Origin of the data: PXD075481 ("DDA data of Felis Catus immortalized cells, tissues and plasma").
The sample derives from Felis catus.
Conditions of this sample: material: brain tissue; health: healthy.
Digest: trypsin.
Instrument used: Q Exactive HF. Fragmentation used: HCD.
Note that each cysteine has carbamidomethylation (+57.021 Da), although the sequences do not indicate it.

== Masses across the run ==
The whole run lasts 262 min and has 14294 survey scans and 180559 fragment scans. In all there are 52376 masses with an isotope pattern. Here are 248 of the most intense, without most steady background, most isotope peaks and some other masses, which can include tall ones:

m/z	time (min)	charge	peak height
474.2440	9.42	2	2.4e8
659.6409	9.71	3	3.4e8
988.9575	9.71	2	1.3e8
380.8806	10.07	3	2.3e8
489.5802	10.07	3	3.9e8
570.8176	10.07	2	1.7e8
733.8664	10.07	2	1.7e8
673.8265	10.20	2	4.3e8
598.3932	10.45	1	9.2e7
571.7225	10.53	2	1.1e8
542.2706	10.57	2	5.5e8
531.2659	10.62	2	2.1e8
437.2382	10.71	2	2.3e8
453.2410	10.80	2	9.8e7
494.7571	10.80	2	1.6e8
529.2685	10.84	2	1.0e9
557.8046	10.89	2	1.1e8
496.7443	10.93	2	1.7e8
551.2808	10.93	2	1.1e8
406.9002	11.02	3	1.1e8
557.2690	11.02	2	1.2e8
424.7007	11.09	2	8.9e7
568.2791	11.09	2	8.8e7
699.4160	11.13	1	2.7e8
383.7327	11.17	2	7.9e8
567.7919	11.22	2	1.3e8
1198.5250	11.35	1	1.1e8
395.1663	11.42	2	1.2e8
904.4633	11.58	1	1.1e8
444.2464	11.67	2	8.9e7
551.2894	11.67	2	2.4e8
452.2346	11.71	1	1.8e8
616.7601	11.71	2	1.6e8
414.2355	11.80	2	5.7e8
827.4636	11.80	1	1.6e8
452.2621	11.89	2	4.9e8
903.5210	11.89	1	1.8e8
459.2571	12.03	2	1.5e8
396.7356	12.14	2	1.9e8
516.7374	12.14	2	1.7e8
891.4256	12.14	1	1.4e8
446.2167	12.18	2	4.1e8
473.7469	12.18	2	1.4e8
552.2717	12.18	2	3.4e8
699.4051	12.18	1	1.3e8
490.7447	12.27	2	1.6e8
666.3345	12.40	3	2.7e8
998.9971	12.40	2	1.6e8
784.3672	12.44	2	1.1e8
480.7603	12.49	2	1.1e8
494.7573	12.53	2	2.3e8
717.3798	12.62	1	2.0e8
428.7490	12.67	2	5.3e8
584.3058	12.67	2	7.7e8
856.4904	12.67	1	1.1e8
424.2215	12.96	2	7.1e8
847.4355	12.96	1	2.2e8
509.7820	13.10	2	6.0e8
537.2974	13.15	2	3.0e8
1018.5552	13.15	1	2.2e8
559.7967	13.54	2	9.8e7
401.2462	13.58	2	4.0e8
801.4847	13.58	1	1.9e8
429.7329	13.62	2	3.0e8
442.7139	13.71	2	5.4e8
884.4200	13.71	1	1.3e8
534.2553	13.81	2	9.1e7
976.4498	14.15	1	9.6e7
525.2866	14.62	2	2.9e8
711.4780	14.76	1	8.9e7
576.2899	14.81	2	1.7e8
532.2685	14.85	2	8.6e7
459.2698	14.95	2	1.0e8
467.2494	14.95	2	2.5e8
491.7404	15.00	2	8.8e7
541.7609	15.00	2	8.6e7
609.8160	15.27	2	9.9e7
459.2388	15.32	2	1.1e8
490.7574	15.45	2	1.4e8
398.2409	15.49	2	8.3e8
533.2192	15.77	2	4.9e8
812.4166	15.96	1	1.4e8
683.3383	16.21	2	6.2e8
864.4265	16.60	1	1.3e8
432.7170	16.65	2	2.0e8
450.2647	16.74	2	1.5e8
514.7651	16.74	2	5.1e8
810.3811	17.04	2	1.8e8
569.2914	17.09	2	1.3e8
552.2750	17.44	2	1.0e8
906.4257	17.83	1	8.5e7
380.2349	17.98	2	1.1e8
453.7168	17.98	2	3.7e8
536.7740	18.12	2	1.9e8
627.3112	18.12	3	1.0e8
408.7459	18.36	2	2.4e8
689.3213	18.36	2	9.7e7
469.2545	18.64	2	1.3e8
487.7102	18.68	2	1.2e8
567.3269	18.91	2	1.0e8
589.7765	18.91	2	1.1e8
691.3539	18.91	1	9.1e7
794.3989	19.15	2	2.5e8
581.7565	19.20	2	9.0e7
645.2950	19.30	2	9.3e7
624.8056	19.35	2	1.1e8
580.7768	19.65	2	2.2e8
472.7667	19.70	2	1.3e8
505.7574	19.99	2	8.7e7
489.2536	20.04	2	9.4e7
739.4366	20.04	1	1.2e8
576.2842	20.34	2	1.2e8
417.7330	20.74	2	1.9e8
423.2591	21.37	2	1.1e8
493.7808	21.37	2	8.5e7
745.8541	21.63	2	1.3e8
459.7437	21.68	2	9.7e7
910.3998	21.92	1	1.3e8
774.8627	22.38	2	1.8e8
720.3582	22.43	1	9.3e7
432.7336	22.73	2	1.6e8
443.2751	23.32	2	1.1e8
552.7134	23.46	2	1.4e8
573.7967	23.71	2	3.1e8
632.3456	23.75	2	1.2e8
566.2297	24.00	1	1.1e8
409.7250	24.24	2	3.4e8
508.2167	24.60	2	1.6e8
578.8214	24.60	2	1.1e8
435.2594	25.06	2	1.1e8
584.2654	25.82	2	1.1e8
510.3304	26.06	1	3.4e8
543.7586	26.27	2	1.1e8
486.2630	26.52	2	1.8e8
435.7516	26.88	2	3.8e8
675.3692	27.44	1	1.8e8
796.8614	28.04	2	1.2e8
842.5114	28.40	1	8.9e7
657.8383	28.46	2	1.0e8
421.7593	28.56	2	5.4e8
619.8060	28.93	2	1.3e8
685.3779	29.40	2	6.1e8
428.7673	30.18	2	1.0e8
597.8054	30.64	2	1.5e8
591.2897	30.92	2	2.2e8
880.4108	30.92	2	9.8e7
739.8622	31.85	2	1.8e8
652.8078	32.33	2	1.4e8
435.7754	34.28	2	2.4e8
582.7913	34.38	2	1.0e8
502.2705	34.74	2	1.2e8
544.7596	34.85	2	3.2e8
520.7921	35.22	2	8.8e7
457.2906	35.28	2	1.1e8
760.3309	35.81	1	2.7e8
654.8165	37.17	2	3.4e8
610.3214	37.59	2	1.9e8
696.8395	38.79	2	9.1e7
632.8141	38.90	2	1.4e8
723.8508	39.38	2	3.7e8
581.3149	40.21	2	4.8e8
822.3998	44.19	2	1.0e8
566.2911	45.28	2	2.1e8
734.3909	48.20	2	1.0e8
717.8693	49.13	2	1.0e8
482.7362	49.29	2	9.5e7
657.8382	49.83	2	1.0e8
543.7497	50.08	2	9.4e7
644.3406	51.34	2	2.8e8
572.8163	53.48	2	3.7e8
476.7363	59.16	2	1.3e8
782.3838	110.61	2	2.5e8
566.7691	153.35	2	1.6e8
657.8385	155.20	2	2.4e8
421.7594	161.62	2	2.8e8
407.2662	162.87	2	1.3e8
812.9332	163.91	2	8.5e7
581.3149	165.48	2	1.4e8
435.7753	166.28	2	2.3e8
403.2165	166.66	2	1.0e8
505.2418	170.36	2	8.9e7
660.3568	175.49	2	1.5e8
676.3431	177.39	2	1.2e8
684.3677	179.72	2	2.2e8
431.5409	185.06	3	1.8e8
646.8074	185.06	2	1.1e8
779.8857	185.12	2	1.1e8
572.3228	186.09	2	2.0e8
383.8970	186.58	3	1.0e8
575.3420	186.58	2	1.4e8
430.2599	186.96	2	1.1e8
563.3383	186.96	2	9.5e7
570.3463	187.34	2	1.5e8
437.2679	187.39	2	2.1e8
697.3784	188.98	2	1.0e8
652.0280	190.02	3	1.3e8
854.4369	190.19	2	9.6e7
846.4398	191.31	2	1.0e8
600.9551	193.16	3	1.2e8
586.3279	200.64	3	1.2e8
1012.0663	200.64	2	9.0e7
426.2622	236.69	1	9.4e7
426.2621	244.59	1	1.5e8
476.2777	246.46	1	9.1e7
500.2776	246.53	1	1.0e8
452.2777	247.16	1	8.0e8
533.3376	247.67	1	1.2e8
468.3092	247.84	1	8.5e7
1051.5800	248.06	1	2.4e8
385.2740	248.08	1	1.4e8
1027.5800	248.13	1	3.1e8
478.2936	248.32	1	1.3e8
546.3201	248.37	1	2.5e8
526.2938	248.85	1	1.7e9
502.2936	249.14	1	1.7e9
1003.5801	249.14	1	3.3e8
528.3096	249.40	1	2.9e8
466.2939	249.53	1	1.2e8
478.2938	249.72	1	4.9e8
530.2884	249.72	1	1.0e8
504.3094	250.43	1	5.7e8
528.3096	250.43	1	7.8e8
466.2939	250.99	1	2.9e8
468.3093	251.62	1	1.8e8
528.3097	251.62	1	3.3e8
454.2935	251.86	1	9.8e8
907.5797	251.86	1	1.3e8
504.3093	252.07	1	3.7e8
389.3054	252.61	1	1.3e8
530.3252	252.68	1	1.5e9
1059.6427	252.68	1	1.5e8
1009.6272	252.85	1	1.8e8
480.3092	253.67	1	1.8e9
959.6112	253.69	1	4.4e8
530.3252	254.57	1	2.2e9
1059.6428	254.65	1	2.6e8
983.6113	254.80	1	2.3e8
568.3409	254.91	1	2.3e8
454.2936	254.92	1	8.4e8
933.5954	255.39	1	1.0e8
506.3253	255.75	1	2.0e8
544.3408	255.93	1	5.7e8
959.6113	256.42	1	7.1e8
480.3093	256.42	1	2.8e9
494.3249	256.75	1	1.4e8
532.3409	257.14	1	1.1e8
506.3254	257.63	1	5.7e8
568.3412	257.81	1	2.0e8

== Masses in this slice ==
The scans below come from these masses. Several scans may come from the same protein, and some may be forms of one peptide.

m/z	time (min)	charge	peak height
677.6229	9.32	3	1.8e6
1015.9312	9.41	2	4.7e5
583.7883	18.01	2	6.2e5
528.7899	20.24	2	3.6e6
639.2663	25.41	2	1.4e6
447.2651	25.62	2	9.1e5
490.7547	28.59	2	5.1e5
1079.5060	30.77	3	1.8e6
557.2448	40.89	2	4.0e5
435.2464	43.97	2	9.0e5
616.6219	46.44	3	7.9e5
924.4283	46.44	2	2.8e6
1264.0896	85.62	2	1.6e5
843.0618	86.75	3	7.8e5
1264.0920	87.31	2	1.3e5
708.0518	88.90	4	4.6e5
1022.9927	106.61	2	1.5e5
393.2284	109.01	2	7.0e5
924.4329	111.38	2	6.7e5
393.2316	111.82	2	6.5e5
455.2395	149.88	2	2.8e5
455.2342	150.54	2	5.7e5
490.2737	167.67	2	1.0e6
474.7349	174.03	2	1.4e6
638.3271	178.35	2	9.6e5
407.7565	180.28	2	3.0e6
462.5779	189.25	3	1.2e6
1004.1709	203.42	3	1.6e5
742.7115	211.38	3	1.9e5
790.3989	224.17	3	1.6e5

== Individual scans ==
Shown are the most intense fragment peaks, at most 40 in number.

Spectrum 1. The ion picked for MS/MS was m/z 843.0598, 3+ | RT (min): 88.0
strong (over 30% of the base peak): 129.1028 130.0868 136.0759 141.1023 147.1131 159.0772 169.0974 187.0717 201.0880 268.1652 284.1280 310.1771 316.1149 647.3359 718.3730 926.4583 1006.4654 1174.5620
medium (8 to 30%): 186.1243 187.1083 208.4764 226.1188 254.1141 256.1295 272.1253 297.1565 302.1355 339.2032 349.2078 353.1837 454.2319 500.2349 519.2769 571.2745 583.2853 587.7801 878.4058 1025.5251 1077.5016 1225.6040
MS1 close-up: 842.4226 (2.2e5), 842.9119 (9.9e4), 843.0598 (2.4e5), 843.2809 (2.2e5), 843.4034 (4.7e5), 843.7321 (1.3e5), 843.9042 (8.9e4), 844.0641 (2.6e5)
Matched peaks: 129.10 (y1-H2O), 130.09 (y1-NH3), 147.11 (y1), 159.08 (a2), 187.07 (b2), 226.12 (internal PAG), 254.11 (internal PSS-H2O), 256.13 (internal APS), 268.17 (internal PAV), 272.13 (internal PSS), 297.16 (internal PAGA), 316.11 (b3), 339.20 (internal PAVA), 500.23 (internal PSSVE), 519.28 (y5), 571.27 (internal PSSVEA), 587.78 (y13 2+), 647.34 (y7), 718.37 (y8), 878.41 (y9), 1006.47 (y11), 1077.50 (y12), 1174.56 (y13)
Peptide call: DAEPAVAPSSVEAEPAGACAGATEAAK - 90%
Protein: CS domain-containing protein (NUDCD3, A0ABI7XQ63)
Further peaks fit a co-eluting peptide: DSVSAAEVGTGQYATTK/2 at m/z 842.91, with 302.14 (b3), 349.21 (y3), 926.46 (y9), 1025.53 (y10), 1225.60 (y12)

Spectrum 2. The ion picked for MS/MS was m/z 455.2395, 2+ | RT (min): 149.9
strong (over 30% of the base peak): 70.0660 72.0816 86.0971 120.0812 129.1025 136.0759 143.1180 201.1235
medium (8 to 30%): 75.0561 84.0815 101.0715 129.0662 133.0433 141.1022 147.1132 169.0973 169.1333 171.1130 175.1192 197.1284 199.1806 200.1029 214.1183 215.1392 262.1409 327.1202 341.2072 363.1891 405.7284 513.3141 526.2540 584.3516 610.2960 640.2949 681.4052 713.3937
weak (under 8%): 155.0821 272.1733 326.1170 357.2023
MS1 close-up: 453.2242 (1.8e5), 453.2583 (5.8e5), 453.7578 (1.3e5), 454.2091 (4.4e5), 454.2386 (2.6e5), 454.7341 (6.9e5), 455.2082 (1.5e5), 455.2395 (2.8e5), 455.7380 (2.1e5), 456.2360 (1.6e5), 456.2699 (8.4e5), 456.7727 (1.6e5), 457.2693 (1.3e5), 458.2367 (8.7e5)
Matched peaks: 72.08 (V immonium), 84.08 (K-NH3 immonium), 86.10 (L/I immonium), 129.10 (y1-H2O), 136.08 (Y immonium), 143.12 (a2), 147.11 (y1), 171.11 (b2), 262.14 (y2), 363.19 (y3), 526.25 (y4), 640.29 (y5)
Peptide call: GIVNYTDK - 99%
Protein: Prolyl endopeptidase (PREPL, A0ABI7XZ25)

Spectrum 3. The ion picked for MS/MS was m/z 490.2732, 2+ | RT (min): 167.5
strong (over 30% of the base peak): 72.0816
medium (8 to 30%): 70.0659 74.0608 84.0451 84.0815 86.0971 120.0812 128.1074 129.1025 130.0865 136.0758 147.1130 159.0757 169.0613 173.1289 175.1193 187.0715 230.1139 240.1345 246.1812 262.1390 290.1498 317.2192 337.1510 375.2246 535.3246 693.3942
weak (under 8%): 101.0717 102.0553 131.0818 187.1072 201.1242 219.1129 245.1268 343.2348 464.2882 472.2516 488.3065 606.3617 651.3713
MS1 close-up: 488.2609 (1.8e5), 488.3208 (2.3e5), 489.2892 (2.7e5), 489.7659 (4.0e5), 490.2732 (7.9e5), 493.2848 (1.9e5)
Matched peaks: 72.08 (V immonium), 74.06 (T immonium), 84.05 (Q-NH3 immonium), 84.08 (K-NH3 immonium), 86.10 (L/I immonium), 101.07 (Q immonium), 129.10 (y1-H2O), 130.09 (y1-NH3), 136.08 (Y immonium), 147.11 (y1), 173.13 (a2), 201.12 (b2), 230.11 (internal TQ), 262.14 (y2), 375.22 (y3), 488.31 (y4), 651.37 (y5)
Peptide call: VTQYLLDK - 98%
Protein: Ras protein specific guanine nucleotide releasing factor 2 (RASGRF2, A0ABI7Z044)
Further peaks fit a co-eluting peptide: EGVSAAFAVK/2 at m/z 489.77, with 187.07 (b2), 246.18 (y2), 317.22 (y3), 464.29 (y4), 535.32 (y5), 606.36 (y6), 693.39 (y7)

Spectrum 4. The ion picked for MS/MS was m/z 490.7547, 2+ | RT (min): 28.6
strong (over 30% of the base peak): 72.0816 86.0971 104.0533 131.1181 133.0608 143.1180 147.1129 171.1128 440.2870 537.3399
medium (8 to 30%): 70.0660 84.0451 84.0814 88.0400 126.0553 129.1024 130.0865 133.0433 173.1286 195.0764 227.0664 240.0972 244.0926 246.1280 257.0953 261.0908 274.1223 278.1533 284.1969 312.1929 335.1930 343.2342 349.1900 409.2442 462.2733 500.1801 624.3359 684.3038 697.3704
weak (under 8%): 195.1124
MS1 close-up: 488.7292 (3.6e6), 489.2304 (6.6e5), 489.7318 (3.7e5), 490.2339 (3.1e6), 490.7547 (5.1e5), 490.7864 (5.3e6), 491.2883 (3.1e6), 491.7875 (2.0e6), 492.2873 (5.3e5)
Matched peaks: 84.05 (Q-NH3 immonium), 84.08 (K-NH3 immonium), 86.10 (L/I immonium), 88.04 (a1), 129.10 (y1-H2O), 130.09 (y1-NH3), 147.11 (y1), 227.07 (b2-NH3), 244.09 (b2), 335.19 (y3), 624.34 (y6)
Peptide call: DQIAAFSTK - 99%
Protein: Carbonic anhydrase (CA4, A0ABI7XS31)
Further peaks fit a co-eluting peptide: AVLCPPPVK/2 at m/z 490.79, with 171.11 (b2), 284.20 (b3), 343.23 (y3), 440.29 (y4), 537.34 (y5), 697.37 (y6)

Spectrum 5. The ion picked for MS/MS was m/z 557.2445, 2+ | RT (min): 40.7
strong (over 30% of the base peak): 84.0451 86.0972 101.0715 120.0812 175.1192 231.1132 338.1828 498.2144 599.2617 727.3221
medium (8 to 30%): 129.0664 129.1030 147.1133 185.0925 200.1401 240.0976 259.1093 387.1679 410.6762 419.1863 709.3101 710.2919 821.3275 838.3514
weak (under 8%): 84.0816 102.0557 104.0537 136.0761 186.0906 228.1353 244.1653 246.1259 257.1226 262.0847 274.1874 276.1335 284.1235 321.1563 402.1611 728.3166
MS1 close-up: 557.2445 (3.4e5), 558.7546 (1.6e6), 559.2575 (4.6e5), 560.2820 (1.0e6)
Matched peaks: 84.05 (a1), 101.07 (Q immonium), 120.08 (F immonium), 136.08 (Y immonium), 175.12 (y1), 231.11 (a2), 259.11 (b2), 262.08 (internal TC), 276.13 (internal FQ), 321.16 (y2-NH3), 338.18 (y2), 387.17 (b3), 419.19 (y6-H2O 2+), 498.21 (y3), 599.26 (y4), 709.31 (y5-H2O), 710.29 (y5-NH3), 727.32 (y5), 838.35 (y6-NH3)
Peptide call: (-17.03)-QFQQTCYR - 99%
Protein: Ras protein specific guanine nucleotide releasing factor 2 (RASGRF2, A0ABI7Z044)

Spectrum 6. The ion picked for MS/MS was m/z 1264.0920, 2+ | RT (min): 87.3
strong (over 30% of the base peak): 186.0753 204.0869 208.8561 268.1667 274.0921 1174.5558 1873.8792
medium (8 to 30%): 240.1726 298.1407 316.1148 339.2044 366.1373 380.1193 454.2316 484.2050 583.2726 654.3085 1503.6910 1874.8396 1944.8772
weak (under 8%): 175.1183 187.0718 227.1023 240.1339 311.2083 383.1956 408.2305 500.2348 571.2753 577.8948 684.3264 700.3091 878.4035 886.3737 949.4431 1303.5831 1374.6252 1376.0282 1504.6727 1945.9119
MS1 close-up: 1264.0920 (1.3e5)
The same neutral mass as scan 1, at another charge. Shared peaks include scan 1's b2, b3, y9 and y13.
Matched peaks: 187.07 (b2), 268.17 (internal PAV), 298.14 (internal AEP), 316.11 (b3), 339.20 (internal PAVA), 484.21 (b5), 500.23 (internal PSSVE), 571.28 (internal PSSVEA), 583.27 (b6), 654.31 (b7), 878.40 (y9), 949.44 (y10), 1174.56 (y13), 1303.58 (y14), 1374.63 (y15), 1503.69 (y16), 1873.88 (y20), 1944.88 (y21)
Peptide call: DAEPAVAPSSVEAEPAGACAGATEAAK - 90%
Protein: CS domain-containing protein (NUDCD3, A0ABI7XQ63)

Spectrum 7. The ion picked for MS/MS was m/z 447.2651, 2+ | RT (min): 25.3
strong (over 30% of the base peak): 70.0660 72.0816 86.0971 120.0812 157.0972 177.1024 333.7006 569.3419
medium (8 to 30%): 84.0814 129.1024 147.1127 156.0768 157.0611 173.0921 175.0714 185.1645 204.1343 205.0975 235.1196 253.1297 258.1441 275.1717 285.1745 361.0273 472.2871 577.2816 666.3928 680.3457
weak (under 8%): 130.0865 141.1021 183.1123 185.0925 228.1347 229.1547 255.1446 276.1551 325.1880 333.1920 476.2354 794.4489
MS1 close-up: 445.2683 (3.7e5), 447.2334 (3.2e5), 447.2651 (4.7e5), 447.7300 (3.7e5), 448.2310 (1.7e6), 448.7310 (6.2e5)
Matched peaks: 70.07 (P immonium), 72.08 (V immonium), 86.10 (L/I immonium), 129.10 (a2), 157.10 (b2), 185.09 (internal PS), 228.13 (b3), 255.14 (y2-NH3), 285.17 (y5 2+), 325.19 (b4), 333.70 (y6 2+), 472.29 (y4), 569.34 (y5), 666.39 (y6), 794.45 (y8)
Peptide call: VGAPPSLPR - 99%
Protein: non-specific serine/threonine protein kinase (SIK3, A0ABI7YDG5)

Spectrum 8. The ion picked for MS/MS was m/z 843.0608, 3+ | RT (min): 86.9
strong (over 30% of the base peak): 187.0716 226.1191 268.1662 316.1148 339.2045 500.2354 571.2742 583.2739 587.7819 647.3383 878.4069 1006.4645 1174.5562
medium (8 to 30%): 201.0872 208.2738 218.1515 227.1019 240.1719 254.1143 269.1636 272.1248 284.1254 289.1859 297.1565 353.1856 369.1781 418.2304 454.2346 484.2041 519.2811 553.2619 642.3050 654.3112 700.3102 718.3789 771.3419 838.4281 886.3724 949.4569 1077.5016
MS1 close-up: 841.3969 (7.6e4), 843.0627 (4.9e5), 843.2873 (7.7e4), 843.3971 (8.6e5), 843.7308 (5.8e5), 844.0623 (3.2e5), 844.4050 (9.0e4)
The same precursor as scan 1. The peaks in common include that scan's y5, y7, y8, y9, y11, y12, y13 and y13 2+.
Matched peaks: 187.07 (b2), 201.09 (internal AE), 218.15 (y2), 226.12 (internal PAG), 227.10 (internal EP), 254.11 (internal PSS-H2O), 268.17 (internal PAV), 272.12 (internal PSS), 289.19 (y3), 297.16 (internal PAGA), 316.11 (b3), 339.20 (internal PAVA), 369.18 (internal AEPA), 418.23 (y4), 484.20 (b5), 500.24 (internal PSSVE), 519.28 (y5), 571.27 (internal PSSVEA), 583.27 (b6), 587.78 (y13 2+), 647.34 (y7), 654.31 (b7), 718.38 (y8), 878.41 (y9), 1006.46 (y11), 1077.50 (y12), 1174.56 (y13)
Peptide call: DAEPAVAPSSVEAEPAGACAGATEAAK - 99%
Protein: CS domain-containing protein (NUDCD3, A0ABI7XQ63)

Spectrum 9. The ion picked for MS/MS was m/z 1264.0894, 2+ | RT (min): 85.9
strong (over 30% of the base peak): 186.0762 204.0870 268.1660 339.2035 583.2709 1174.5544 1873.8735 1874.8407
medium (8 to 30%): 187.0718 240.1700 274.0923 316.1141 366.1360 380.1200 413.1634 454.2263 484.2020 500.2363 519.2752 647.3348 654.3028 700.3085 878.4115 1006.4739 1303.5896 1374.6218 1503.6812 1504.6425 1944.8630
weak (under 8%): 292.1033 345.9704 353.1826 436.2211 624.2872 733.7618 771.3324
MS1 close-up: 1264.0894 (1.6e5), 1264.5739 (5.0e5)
The same neutral mass as scan 8, in a different charge state. Shared peaks include scan 8's b5, b6, b7, y5, y7, y9, y11 and y13.
Matched peaks: 187.07 (b2), 268.17 (internal PAV), 316.11 (b3), 339.20 (internal PAVA), 413.16 (b4), 484.20 (b5), 500.24 (internal PSSVE), 519.28 (y5), 583.27 (b6), 647.33 (y7), 654.30 (b7), 878.41 (y9), 1006.47 (y11), 1174.55 (y13), 1303.59 (y14), 1374.62 (y15), 1503.68 (y16), 1873.87 (y20), 1944.86 (y21)
Peptide call: DAEPAVAPSSVEAEPAGACAGATEAAK - 99%
Protein: CS domain-containing protein (NUDCD3, A0ABI7XQ63)

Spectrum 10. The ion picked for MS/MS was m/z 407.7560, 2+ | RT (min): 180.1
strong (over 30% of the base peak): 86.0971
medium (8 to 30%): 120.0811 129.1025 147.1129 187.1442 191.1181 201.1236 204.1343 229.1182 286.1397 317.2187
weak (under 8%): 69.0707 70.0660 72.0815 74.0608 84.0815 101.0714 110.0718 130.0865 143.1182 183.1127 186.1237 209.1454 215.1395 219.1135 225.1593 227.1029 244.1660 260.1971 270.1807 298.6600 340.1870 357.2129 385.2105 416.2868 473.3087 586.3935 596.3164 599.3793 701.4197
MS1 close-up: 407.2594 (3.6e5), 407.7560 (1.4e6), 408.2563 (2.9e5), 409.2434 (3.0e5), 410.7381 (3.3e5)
Matched peaks: 72.08 (V immonium), 84.08 (K-NH3 immonium), 86.10 (L/I immonium), 129.10 (y1-H2O), 130.09 (y1-NH3), 147.11 (y1), 186.12 (y2-H2O), 201.12 (a2), 204.13 (y2), 229.12 (b2), 270.18 (internal LGV), 286.14 (internal DLG), 317.22 (y3), 385.21 (internal DLGV), 416.29 (y4), 473.31 (y5), 586.39 (y6), 701.42 (y7)
Peptide call: IDLGVLGK - 99%
Protein: Phosphoglucomutase-1 (PGM1, A0ABI7YCI6)

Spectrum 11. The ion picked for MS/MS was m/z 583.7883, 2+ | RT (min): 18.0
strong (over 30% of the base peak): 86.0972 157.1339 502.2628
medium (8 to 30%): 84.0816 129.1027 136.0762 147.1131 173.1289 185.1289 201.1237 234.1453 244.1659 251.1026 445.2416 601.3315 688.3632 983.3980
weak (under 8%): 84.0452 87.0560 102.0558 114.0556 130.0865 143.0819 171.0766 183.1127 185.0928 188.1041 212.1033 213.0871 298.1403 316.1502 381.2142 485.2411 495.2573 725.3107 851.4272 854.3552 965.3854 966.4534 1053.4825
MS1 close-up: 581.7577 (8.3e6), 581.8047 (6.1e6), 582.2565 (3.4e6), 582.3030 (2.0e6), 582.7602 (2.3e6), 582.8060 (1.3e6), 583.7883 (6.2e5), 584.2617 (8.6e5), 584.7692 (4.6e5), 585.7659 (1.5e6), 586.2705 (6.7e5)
Matched peaks: 84.08 (K-NH3 immonium), 86.10 (L/I immonium), 87.06 (N immonium), 129.10 (y1-H2O), 130.09 (y1-NH3), 136.08 (Y immonium), 147.11 (y1), 173.13 (a2), 183.11 (b2-H2O), 201.12 (b2), 212.10 (internal PN), 234.15 (y2), 251.10 (internal YS), 298.14 (b3-H2O), 316.15 (b3), 445.24 (y4), 485.24 (y5-NH3), 502.26 (y5), 601.33 (y6), 688.36 (y7), 851.43 (y8), 966.45 (y9), 1053.48 (y10)
Peptide call: LSDYSVGPNSK - 99%
Protein: Ubiquitin-like protein 4A (SLC10A3, A0ABI7VT17)

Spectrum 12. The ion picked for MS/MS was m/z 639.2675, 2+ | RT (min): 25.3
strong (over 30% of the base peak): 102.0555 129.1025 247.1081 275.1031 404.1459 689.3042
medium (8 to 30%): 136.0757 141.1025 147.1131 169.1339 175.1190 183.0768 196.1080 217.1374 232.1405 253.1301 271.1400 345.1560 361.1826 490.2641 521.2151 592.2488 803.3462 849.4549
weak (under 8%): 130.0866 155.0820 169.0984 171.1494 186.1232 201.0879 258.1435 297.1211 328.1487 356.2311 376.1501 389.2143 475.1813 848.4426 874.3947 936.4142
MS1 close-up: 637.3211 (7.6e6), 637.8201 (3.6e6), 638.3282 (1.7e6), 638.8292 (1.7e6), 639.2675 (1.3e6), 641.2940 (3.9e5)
Matched peaks: 102.06 (E immonium), 136.08 (Y immonium), 141.10 (internal PA-CO), 169.10 (internal PA), 175.12 (y1), 183.08 (internal EA-H2O), 201.09 (internal EA), 232.14 (y2), 247.11 (a2), 275.10 (b2), 345.16 (y6 2+), 361.18 (y3), 376.15 (a3), 404.15 (b3), 475.18 (b4), 521.22 (y4), 592.25 (y5), 689.30 (y6), 803.35 (y7)
Peptide call: (-17.03)-QYEANPACEGR - 99%
Protein: Ras protein specific guanine nucleotide releasing factor 2 (RASGRF2, A0ABI7Z044)

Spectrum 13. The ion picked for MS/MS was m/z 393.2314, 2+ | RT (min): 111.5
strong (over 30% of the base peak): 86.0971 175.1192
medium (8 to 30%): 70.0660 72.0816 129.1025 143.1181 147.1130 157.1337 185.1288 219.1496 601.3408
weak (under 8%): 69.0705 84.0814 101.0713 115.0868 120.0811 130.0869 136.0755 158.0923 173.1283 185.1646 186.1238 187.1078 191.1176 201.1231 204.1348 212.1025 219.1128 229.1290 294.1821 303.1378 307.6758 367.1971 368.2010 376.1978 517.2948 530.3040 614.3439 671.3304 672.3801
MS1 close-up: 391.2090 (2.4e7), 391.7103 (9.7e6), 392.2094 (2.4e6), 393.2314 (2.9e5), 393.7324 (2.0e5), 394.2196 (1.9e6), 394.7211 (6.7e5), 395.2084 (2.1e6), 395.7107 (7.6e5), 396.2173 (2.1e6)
Matched peaks: 86.10 (L/I immonium), 101.07 (Q immonium), 157.13 (a2), 158.09 (y1-NH3), 175.12 (y1), 185.13 (b2), 530.30 (y4), 601.34 (y5), 672.38 (y6)
Peptide call: IAANQLR - 65%
Protein: Ras protein specific guanine nucleotide releasing factor 2 (RASGRF2, A0ABI7Z044), if the peptide is right

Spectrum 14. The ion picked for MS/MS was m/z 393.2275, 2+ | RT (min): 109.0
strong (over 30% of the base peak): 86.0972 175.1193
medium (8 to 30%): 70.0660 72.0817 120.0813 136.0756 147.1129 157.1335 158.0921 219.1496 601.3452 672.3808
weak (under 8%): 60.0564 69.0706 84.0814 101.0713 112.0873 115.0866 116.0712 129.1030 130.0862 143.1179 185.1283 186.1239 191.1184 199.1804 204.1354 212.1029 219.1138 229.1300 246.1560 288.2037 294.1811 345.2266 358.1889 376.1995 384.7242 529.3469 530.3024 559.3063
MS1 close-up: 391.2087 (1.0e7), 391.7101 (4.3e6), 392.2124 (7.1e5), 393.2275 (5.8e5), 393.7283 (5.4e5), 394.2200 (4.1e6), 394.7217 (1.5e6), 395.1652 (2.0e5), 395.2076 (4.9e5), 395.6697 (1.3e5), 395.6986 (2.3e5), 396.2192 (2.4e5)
Matched peaks: 86.10 (L/I immonium), 101.07 (Q immonium), 112.09 (R-NH3 immonium), 157.13 (a2), 158.09 (y1-NH3), 175.12 (y1), 185.13 (b2), 288.20 (y2), 384.72 (precursor-NH3 2+), 530.30 (y4), 601.35 (y5), 672.38 (y6)
Peptide call: IAANQLR - 70%
Protein: Ras protein specific guanine nucleotide releasing factor 2 (RASGRF2, A0ABI7Z044), if the peptide is right

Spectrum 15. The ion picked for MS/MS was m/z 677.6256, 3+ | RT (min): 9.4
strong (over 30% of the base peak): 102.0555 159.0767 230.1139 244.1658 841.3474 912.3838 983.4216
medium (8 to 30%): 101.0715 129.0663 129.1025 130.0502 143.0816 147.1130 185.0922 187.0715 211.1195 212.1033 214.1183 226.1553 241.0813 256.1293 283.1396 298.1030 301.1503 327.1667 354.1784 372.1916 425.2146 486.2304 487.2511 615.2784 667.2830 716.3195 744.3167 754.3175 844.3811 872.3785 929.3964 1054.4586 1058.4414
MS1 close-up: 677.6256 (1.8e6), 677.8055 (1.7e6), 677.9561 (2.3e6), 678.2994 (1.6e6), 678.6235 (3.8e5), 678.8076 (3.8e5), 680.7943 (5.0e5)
Matched peaks: 101.07 (Q immonium), 102.06 (E immonium), 129.10 (y1-H2O), 147.11 (y1), 211.12 (b2-NH3), 226.16 (y2-H2O), 244.17 (y2), 486.23 (b4), 487.25 (y5), 615.28 (b5), 716.32 (a6), 744.32 (b6), 844.38 (y10), 872.38 (b7), 929.40 (b8), 1058.44 (b9)
Peptide call: AREEEEQGEEGGDGAAGDPK - 99%
Protein: Casein kinase substrate phosphoprotein PP28 domain-containing protein (PDAP1, A0ABI7WC42)

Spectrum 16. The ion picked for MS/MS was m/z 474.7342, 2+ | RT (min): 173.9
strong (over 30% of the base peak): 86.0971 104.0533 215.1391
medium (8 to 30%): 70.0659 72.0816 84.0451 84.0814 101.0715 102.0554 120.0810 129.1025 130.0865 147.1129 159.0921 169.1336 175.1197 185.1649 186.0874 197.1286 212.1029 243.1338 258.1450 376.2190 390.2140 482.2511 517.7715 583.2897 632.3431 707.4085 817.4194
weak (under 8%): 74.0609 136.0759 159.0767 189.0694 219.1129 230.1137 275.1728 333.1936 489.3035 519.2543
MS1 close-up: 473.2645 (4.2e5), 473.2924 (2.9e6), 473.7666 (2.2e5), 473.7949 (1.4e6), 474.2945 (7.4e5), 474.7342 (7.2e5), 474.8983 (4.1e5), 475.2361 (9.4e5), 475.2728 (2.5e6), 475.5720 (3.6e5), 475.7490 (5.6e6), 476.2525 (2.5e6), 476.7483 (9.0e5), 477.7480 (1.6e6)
Matched peaks: 84.05 (E-H2O immonium), 84.08 (K-NH3 immonium), 86.10 (L/I immonium), 101.07 (Q immonium), 102.06 (E immonium), 104.05 (M immonium), 129.10 (y1-H2O), 130.09 (y1-NH3), 147.11 (y1), 159.09 (W immonium), 186.09 (internal GQ), 189.07 (b2), 215.14 (internal LE-CO), 243.13 (internal LE), 333.19 (y2), 390.21 (y3), 519.25 (y4), 632.34 (y5), 817.42 (y7)
Peptide call: MGQLEGWK - 99%
Protein: NADH dehydrogenase [ubiquinone] 1 alpha subcomplex subunit 11 (TAFA5, A0ABI7ZVF5)

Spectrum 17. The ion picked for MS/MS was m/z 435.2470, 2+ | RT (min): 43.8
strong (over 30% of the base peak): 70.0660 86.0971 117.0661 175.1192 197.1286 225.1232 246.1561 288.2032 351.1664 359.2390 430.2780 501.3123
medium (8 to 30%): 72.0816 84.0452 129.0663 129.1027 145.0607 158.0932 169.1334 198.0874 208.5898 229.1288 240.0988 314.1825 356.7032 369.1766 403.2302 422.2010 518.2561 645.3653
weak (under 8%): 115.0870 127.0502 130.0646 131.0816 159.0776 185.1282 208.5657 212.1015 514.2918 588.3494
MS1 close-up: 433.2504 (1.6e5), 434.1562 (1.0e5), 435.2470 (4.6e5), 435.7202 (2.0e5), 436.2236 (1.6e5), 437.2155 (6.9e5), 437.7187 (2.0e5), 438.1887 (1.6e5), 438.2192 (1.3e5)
Matched peaks: 84.05 (a1), 86.10 (L/I immonium), 117.07 (internal GS-CO), 127.05 (internal GS-H2O), 131.08 (internal SA-CO), 145.06 (internal GS), 158.09 (y1-NH3), 159.08 (internal SA), 175.12 (y1), 185.13 (internal AL), 197.13 (a2), 225.12 (b2), 229.13 (y2-NH3), 246.16 (y2), 314.18 (y7-H2O 2+), 351.17 (b4-H2O), 359.24 (y3), 369.18 (b4), 422.20 (b5-H2O), 430.28 (y4), 501.31 (y5), 588.35 (y6), 645.37 (y7)
Peptide call: (-17.03)-QLGSAALAR - 99%
Protein: ADP-ribosylation factor GTPase-activating protein 2 (ARFGAP2, A0ABI7YIB4)

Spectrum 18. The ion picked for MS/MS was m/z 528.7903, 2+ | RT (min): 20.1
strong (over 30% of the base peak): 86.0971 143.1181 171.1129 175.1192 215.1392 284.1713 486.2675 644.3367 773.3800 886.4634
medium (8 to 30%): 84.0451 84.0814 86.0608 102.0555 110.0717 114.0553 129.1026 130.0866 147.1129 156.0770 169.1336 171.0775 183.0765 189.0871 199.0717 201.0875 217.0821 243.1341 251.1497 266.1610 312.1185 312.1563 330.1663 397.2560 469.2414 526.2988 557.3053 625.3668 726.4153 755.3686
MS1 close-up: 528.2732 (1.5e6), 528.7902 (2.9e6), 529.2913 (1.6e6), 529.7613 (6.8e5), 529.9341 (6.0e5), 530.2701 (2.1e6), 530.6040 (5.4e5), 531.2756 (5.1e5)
Matched peaks: 84.05 (E-H2O immonium), 86.10 (L/I immonium), 102.06 (E immonium), 143.12 (a2), 171.11 (b2), 175.12 (y1), 189.09 (internal ES-CO), 199.07 (internal ES-H2O), 215.14 (internal LE-CO), 217.08 (internal ES), 243.13 (internal LE), 312.16 (internal PVD), 330.17 (internal LES), 469.24 (y4-NH3), 486.27 (y4), 557.31 (y5), 644.34 (y6), 755.37 (y7-H2O), 773.38 (y7), 886.46 (y8)
Peptide call: AVLESAPVDR - 99%
Protein: Ras protein specific guanine nucleotide releasing factor 2 (RASGRF2, A0ABI7Z044)

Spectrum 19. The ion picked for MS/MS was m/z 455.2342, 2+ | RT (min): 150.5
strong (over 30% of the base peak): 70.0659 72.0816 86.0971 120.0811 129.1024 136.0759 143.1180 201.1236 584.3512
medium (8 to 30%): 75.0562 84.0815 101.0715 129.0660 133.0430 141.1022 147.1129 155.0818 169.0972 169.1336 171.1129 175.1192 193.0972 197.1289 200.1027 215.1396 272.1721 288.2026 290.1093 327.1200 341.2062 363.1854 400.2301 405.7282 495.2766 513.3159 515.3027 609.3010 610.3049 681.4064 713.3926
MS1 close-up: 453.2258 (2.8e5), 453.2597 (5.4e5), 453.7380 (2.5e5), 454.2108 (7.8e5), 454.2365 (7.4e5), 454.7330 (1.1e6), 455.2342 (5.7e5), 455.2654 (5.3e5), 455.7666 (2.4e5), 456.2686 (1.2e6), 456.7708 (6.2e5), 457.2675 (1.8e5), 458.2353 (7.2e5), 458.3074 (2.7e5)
The same precursor as scan 2. Shared peaks include that scan's b2, y1 and y3.
Matched peaks: 72.08 (V immonium), 84.08 (K-NH3 immonium), 86.10 (L/I immonium), 129.10 (y1-H2O), 136.08 (Y immonium), 143.12 (a2), 147.11 (y1), 171.11 (b2), 363.19 (y3)
Peptide call: GIVNYTDK - 90%
Protein: Prolyl endopeptidase (PREPL, A0ABI7XZ25)

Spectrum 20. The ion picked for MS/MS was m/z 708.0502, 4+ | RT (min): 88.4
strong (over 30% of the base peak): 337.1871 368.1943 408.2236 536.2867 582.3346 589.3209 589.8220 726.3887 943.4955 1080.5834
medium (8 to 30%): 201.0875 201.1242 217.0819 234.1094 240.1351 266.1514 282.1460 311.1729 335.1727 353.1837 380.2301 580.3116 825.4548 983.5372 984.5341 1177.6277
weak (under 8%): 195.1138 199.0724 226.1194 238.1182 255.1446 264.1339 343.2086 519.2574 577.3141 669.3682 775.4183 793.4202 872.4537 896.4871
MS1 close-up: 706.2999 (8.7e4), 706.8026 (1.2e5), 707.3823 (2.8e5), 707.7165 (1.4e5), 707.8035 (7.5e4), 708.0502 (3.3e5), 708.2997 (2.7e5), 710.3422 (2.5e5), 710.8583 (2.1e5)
Matched peaks: nothing assigned
Peptide call: no reliable match

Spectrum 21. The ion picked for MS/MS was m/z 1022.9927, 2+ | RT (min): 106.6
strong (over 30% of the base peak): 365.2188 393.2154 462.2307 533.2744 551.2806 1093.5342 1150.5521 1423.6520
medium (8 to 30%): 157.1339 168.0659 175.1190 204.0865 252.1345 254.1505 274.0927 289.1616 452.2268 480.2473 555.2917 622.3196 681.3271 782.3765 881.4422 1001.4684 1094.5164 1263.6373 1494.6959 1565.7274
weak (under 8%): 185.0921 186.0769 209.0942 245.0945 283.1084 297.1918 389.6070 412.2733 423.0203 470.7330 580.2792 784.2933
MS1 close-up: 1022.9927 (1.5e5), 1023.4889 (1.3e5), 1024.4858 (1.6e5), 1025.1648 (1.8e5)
Matched peaks: 175.12 (y1), 209.09 (b2), 252.13 (a3), 289.16 (y3), 365.22 (a4), 393.22 (b4), 452.23 (y4), 462.23 (b5-H2O), 480.25 (b5), 533.27 (b6-H2O), 551.28 (b6), 580.28 (y5), 622.32 (b7), 681.33 (y6), 782.38 (y7), 881.44 (y8), 1093.53 (y10), 1150.55 (y11), 1263.64 (y12), 1423.65 (y13), 1494.70 (y14), 1565.73 (y15)
Peptide call: (-17.03)-QPALSAACLGPDVTTQYGGR - 99%
Protein: Acylamino-acid-releasing enzyme (RNF123, A0ABI7ZM50)

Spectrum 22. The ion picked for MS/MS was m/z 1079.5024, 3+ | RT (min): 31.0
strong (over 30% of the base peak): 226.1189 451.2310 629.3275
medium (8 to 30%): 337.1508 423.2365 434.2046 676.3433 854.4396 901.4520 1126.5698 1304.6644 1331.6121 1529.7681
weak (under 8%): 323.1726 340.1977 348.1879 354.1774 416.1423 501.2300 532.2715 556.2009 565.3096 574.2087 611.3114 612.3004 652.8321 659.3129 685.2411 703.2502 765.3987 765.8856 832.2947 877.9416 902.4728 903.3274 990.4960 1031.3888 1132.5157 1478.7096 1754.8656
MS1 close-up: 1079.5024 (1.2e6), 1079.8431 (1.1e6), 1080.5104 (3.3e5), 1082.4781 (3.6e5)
Matched peaks: 226.12 (internal QP), 323.17 (internal PQP), 348.19 (y3), 354.18 (internal QPQ), 416.14 (b5), 451.23 (internal QPQP), 532.27 (y5), 556.20 (b7-H2O), 574.21 (b7), 611.31 (y6-H2O), 612.30 (y6-NH3), 629.33 (y6), 652.83 (y12 2+), 676.34 (internal PQPQPQ), 685.24 (b8-H2O), 703.25 (b8), 765.40 (y14 2+), 832.29 (b9), 854.44 (y8), 877.94 (y16 2+), 903.33 (b10), 990.50 (y18 2+), 1031.39 (b11), 1304.66 (y12), 1529.77 (y14), 1754.87 (y16)
Peptide call: DGGGESAEEAQPQPQPQPQPQPQPQPPSSNK at M+1 - 80%; or DGGGESAEEAQPQ(+0.98)PQPQPQPQPQPQPPSSNK - 5%
Either deamidation, or the instrument picked a heavier isotope.
Protein: Serine/threonine-protein phosphatase 2A 56 kDa regulatory subunit (PPP2R5D, A0ABI8AGV4)

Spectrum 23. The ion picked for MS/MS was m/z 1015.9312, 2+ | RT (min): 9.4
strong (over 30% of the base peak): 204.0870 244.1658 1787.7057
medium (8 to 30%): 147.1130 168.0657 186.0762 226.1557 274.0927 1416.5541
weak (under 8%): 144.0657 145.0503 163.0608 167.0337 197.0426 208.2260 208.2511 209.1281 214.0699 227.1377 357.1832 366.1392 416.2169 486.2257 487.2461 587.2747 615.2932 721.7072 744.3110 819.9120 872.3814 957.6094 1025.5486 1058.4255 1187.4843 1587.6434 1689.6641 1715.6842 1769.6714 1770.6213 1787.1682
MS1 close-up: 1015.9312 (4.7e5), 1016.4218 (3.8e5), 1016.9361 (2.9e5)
Same neutral mass as scan 15, at another charge and at about the same time. Recurring here: scan 15's b4, b6, b7, b9, y1, y2 and y5.
Matched peaks: 147.11 (y1), 226.16 (y2-H2O), 227.14 (y2-NH3), 244.17 (y2), 357.18 (b3), 416.22 (y4), 486.23 (b4), 487.25 (y5), 744.31 (b6), 872.38 (b7), 1058.43 (b9), 1187.48 (b10), 1416.55 (b13), 1769.67 (b18-H2O), 1787.71 (b18)
Peptide call: AREEEEQGEEGGDGAAGDPK - 99%
Protein: Casein kinase substrate phosphoprotein PP28 domain-containing protein (PDAP1, A0ABI7WC42)

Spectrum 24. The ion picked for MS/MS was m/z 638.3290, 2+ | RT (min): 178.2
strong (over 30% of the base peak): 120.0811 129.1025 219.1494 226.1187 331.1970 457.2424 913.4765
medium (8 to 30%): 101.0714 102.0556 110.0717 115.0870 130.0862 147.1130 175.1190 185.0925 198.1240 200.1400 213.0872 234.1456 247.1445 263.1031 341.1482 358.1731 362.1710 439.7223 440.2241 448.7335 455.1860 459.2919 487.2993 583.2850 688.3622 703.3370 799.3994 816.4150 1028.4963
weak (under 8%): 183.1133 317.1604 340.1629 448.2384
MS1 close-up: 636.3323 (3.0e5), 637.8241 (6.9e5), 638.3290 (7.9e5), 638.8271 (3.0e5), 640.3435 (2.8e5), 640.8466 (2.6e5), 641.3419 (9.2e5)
Matched peaks: 101.07 (Q immonium), 120.08 (F immonium), 129.10 (y1-H2O), 130.09 (y1-NH3), 147.11 (y1), 185.09 (internal PS), 198.12 (internal PQ-CO), 213.09 (internal DP), 219.15 (a2), 226.12 (internal PQ), 234.15 (y2), 247.14 (b2), 263.10 (internal FD), 331.20 (y3), 340.16 (internal PQN), 341.15 (internal DPQ), 358.17 (internal NDK), 362.17 (b3), 448.24 (y8-H2O 2+), 455.19 (internal DPQN), 457.24 (y8 2+), 459.29 (y4), 583.29 (internal PQNDK), 688.36 (y6), 799.40 (y7-NH3), 816.42 (y7), 913.48 (y8), 1028.50 (y9)
Peptide call: VFDPQNDKPSK at M+1 - 90%
Protein: Actin-related protein 2/3 complex subunit 3 (ARPC3, A0ABI8ADX7)

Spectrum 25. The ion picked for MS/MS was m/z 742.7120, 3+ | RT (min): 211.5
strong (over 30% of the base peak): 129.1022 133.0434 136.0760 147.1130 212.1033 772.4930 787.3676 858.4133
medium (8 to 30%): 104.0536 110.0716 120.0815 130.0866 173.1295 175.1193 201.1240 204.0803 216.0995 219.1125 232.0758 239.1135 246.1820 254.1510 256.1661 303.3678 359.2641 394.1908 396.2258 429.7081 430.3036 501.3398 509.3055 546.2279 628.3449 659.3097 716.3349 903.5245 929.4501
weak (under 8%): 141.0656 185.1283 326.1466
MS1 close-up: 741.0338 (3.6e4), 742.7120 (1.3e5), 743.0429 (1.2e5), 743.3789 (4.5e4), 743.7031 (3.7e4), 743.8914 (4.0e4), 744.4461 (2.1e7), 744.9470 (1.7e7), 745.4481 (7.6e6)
Matched peaks: 104.05 (M immonium), 110.07 (H immonium), 129.10 (y1-H2O), 130.09 (y1-NH3), 133.04 (C(cam) immonium), 136.08 (Y immonium), 147.11 (y1), 185.13 (internal IA), 204.08 (internal AC-CO), 232.08 (internal AC), 239.11 (b2), 246.18 (y2), 256.17 (internal IAA), 326.15 (b3), 359.26 (y3), 394.19 (b8 2+), 429.71 (b9 2+), 430.30 (y4), 501.34 (y5), 546.23 (b5), 659.31 (b6), 716.33 (b7), 772.49 (y8), 787.37 (b8), 858.41 (b9), 903.52 (y9), 929.45 (b10)
Peptide call: THSYGIGAAACAYMGTIAALVK - 99%
Protein: NADH dehydrogenase [ubiquinone] 1 alpha subcomplex subunit 11 (TAFA5, A0ABI7ZVF5)

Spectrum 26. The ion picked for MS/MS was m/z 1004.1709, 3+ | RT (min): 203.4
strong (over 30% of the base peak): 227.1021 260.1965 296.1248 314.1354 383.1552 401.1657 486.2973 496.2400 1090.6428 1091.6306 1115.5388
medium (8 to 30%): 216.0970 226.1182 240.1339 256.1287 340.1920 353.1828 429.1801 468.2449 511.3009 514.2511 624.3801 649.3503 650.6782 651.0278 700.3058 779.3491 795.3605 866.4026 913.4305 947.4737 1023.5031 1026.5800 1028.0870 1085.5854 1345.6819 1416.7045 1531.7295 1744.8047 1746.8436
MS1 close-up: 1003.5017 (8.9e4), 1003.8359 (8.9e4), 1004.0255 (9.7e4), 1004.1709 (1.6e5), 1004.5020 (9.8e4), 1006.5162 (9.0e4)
Matched peaks: nothing assigned
Peptide call: no peptide assigned

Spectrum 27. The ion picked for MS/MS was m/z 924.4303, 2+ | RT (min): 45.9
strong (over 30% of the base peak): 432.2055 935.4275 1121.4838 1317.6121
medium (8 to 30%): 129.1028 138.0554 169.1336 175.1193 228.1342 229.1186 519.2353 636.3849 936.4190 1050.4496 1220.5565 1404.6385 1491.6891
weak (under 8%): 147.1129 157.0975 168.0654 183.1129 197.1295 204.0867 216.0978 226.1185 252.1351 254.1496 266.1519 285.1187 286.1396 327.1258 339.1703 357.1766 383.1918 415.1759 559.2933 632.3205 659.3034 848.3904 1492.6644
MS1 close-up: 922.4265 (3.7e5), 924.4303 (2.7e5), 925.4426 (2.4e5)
Matched peaks: 129.10 (internal GV-CO), 157.10 (internal GV), 169.13 (internal PV-CO), 175.12 (y1), 197.13 (internal PV), 228.13 (b3), 229.12 (internal VE), 286.14 (internal GVE), 339.17 (b4-H2O), 357.18 (b4), 383.19 (internal PVAD), 415.18 (y3-NH3), 432.21 (y3), 519.24 (y4), 632.32 (y5), 659.30 (y12 2+), 848.39 (y7), 935.43 (y8), 1050.45 (y9), 1121.48 (y10), 1220.56 (y11), 1317.61 (y12), 1404.64 (y13), 1491.69 (y14)
Peptide call: AGVESSPVADSSELSPCR - 99%
Protein: Ras protein specific guanine nucleotide releasing factor 2 (RASGRF2, A0ABI7Z044)

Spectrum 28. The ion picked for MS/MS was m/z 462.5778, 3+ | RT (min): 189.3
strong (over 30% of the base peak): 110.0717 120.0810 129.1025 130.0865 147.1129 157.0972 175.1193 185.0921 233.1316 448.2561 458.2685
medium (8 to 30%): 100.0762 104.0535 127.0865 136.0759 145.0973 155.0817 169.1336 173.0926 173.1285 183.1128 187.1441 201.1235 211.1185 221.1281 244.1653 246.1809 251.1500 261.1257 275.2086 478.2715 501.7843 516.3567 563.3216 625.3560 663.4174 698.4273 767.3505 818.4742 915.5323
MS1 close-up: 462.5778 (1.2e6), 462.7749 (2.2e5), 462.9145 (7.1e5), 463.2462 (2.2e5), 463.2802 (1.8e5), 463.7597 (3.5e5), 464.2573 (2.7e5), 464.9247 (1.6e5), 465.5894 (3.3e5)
Matched peaks: 104.05 (M immonium), 110.07 (H immonium), 129.10 (y1-H2O), 130.09 (y1-NH3), 136.08 (Y immonium), 147.11 (y1), 201.12 (a2), 246.18 (y2), 478.27 (y9 2+), 563.32 (y5), 818.47 (y8)
Peptide call: IDAMHGVVGPYVK - 90%
Protein: Phosphoglucomutase-1 (PGM1, A0ABI7YCI6)

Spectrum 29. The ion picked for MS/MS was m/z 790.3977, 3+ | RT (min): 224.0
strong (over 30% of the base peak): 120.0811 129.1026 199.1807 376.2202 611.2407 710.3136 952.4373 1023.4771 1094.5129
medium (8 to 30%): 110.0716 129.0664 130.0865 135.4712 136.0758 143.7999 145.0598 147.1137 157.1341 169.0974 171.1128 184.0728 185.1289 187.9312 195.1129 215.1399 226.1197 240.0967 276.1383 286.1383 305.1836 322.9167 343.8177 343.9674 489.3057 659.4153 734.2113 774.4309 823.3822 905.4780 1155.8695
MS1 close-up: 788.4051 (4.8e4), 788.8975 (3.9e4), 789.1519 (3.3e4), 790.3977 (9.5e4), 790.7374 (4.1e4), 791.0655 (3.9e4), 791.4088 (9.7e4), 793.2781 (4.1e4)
Matched peaks: 110.07 (H immonium), 129.07 (internal AG), 129.10 (y1-H2O), 130.09 (y1-NH3), 147.11 (y1), 157.13 (internal AL-CO), 171.11 (internal GI), 185.13 (internal AL), 286.14 (internal DGI), 305.18 (y3), 376.22 (y4), 489.31 (y5), 611.24 (b6), 659.42 (y7), 710.31 (b7), 774.43 (y8), 905.48 (y9), 952.44 (b9), 1023.48 (b10), 1094.51 (b11)
Peptide call: (+42.01)-ASDASHVLEAALEQMDGIIAGTK - 99%
Protein: SAM domain-containing protein (PPFIBP2, A0ABI7ZJE7)

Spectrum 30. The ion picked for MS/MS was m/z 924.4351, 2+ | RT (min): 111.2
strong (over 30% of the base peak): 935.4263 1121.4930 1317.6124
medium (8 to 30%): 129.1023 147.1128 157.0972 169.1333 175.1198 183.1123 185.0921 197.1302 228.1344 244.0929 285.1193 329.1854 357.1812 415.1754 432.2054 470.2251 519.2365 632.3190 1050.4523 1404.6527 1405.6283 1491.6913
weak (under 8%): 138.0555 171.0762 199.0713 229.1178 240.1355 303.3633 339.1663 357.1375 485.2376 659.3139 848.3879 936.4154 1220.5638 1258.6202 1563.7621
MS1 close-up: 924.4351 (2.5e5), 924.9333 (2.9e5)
Same precursor as scan 27, but 65 min later. The peaks in common include that scan's y8, y9, y10, y11, y12, y12 2+, y13 and y14.
Matched peaks: 129.10 (internal GV-CO), 157.10 (internal GV), 169.13 (internal PV-CO), 175.12 (y1), 185.09 (internal SP), 197.13 (internal PV), 228.13 (b3), 229.12 (internal VE), 329.19 (a4), 339.17 (b4-H2O), 357.18 (b4), 415.18 (y3-NH3), 432.21 (y3), 470.23 (internal PVADS), 519.24 (y4), 632.32 (y5), 659.31 (y12 2+), 848.39 (y7), 935.43 (y8), 1050.45 (y9), 1121.49 (y10), 1220.56 (y11), 1317.61 (y12), 1404.65 (y13), 1491.69 (y14)
Peptide call: AGVESSPVADSSELSPCR - 99%
Protein: Ras protein specific guanine nucleotide releasing factor 2 (RASGRF2, A0ABI7Z044)

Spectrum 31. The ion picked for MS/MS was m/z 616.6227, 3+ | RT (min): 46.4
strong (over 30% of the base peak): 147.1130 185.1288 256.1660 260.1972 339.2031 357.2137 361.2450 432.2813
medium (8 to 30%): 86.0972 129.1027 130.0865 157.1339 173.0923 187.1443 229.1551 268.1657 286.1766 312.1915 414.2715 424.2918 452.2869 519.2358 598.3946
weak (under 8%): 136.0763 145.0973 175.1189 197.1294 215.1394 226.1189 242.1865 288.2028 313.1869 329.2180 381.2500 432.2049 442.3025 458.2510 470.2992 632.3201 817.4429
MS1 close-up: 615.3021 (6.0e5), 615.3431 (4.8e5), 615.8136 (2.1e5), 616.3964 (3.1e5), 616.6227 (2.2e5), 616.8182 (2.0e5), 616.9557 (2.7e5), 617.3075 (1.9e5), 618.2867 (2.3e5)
The same neutral mass as scan 27, in a different charge state and at about the same time. Shared peaks include scan 27's y1, y3, y4 and y5.
Matched peaks: 86.10 (L/I immonium), 175.12 (y1), 432.20 (y3), 519.24 (y4), 632.32 (y5)
Peptide call: AGVESSPVADSSELSPCR - 60%
Protein: Ras protein specific guanine nucleotide releasing factor 2 (RASGRF2, A0ABI7Z044), if the peptide is right

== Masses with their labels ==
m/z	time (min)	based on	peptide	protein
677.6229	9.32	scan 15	AREEEEQGEEGGDGAAGDPK	PDAP1
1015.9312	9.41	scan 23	AREEEEQGEEGGDGAAGDPK	PDAP1
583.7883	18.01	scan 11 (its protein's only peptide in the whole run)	LSDYSVGPNSK	SLC10A3 (rests on one peptide)
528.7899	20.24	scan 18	AVLESAPVDR	RASGRF2
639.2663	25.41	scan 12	(-17.03)-QYEANPACEGR	RASGRF2
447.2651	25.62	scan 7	VGAPPSLPR	SIK3
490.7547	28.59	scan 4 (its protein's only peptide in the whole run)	DQIAAFSTK	CA4 (rests on one peptide)
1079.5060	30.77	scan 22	DGGGESAEEAQPQPQPQPQPQPQPQPPSSNK at M+1 (uncertain)	PPP2R5D
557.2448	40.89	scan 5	(-17.03)-QFQQTCYR	RASGRF2
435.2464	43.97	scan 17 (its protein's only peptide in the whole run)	(-17.03)-QLGSAALAR	ARFGAP2 (rests on one peptide)
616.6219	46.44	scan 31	AGVESSPVADSSELSPCR (uncertain)	RASGRF2, if the peptide is right
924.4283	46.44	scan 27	AGVESSPVADSSELSPCR	RASGRF2
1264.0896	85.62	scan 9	DAEPAVAPSSVEAEPAGACAGATEAAK	NUDCD3
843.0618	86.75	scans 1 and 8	DAEPAVAPSSVEAEPAGACAGATEAAK	NUDCD3
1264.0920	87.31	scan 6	DAEPAVAPSSVEAEPAGACAGATEAAK	NUDCD3
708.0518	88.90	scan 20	unknown	-
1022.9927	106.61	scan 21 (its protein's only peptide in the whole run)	(-17.03)-QPALSAACLGPDVTTQYGGR	RNF123 (rests on one peptide)
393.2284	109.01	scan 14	IAANQLR (uncertain)	RASGRF2, if the peptide is right
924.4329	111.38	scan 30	AGVESSPVADSSELSPCR	RASGRF2
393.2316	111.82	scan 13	IAANQLR (uncertain)	RASGRF2, if the peptide is right
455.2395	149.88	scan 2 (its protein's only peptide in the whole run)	GIVNYTDK	PREPL (rests on one peptide)
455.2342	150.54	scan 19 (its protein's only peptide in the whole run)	GIVNYTDK	PREPL (rests on one peptide)
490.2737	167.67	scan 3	VTQYLLDK	RASGRF2
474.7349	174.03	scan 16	MGQLEGWK	TAFA5
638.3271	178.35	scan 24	VFDPQNDKPSK at M+1	ARPC3
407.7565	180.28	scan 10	IDLGVLGK	PGM1
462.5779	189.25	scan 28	IDAMHGVVGPYVK	PGM1
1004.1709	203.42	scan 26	unknown	-
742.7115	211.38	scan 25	THSYGIGAAACAYMGTIAALVK	TAFA5
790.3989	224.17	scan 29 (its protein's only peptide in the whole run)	(+42.01)-ASDASHVLEAALEQMDGIIAGTK	PPFIBP2 (rests on one peptide)

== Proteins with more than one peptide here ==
- Scans 3, 5, 12, 18, 27 and 30: 5 peptides of Ras protein specific guanine nucleotide releasing factor 2 (RASGRF2, A0ABI7Z044). These scans cover residues 365-375, 826-853, 1211-1218 and 1225-1232 of its 1254 residues. Scans 13, 14 and 31 may belong here too.
- Scans 10 and 28: 2 peptides of Phosphoglucomutase-1 (PGM1, A0ABI7YCI6). These scans cover residues 165-172 and 222-234 of its 562 residues.
- Scans 16 and 25: 2 peptides of NADH dehydrogenase [ubiquinone] 1 alpha subcomplex subunit 11 (TAFA5, A0ABI7ZVF5). These scans cover residues 192-221 of its 228 residues.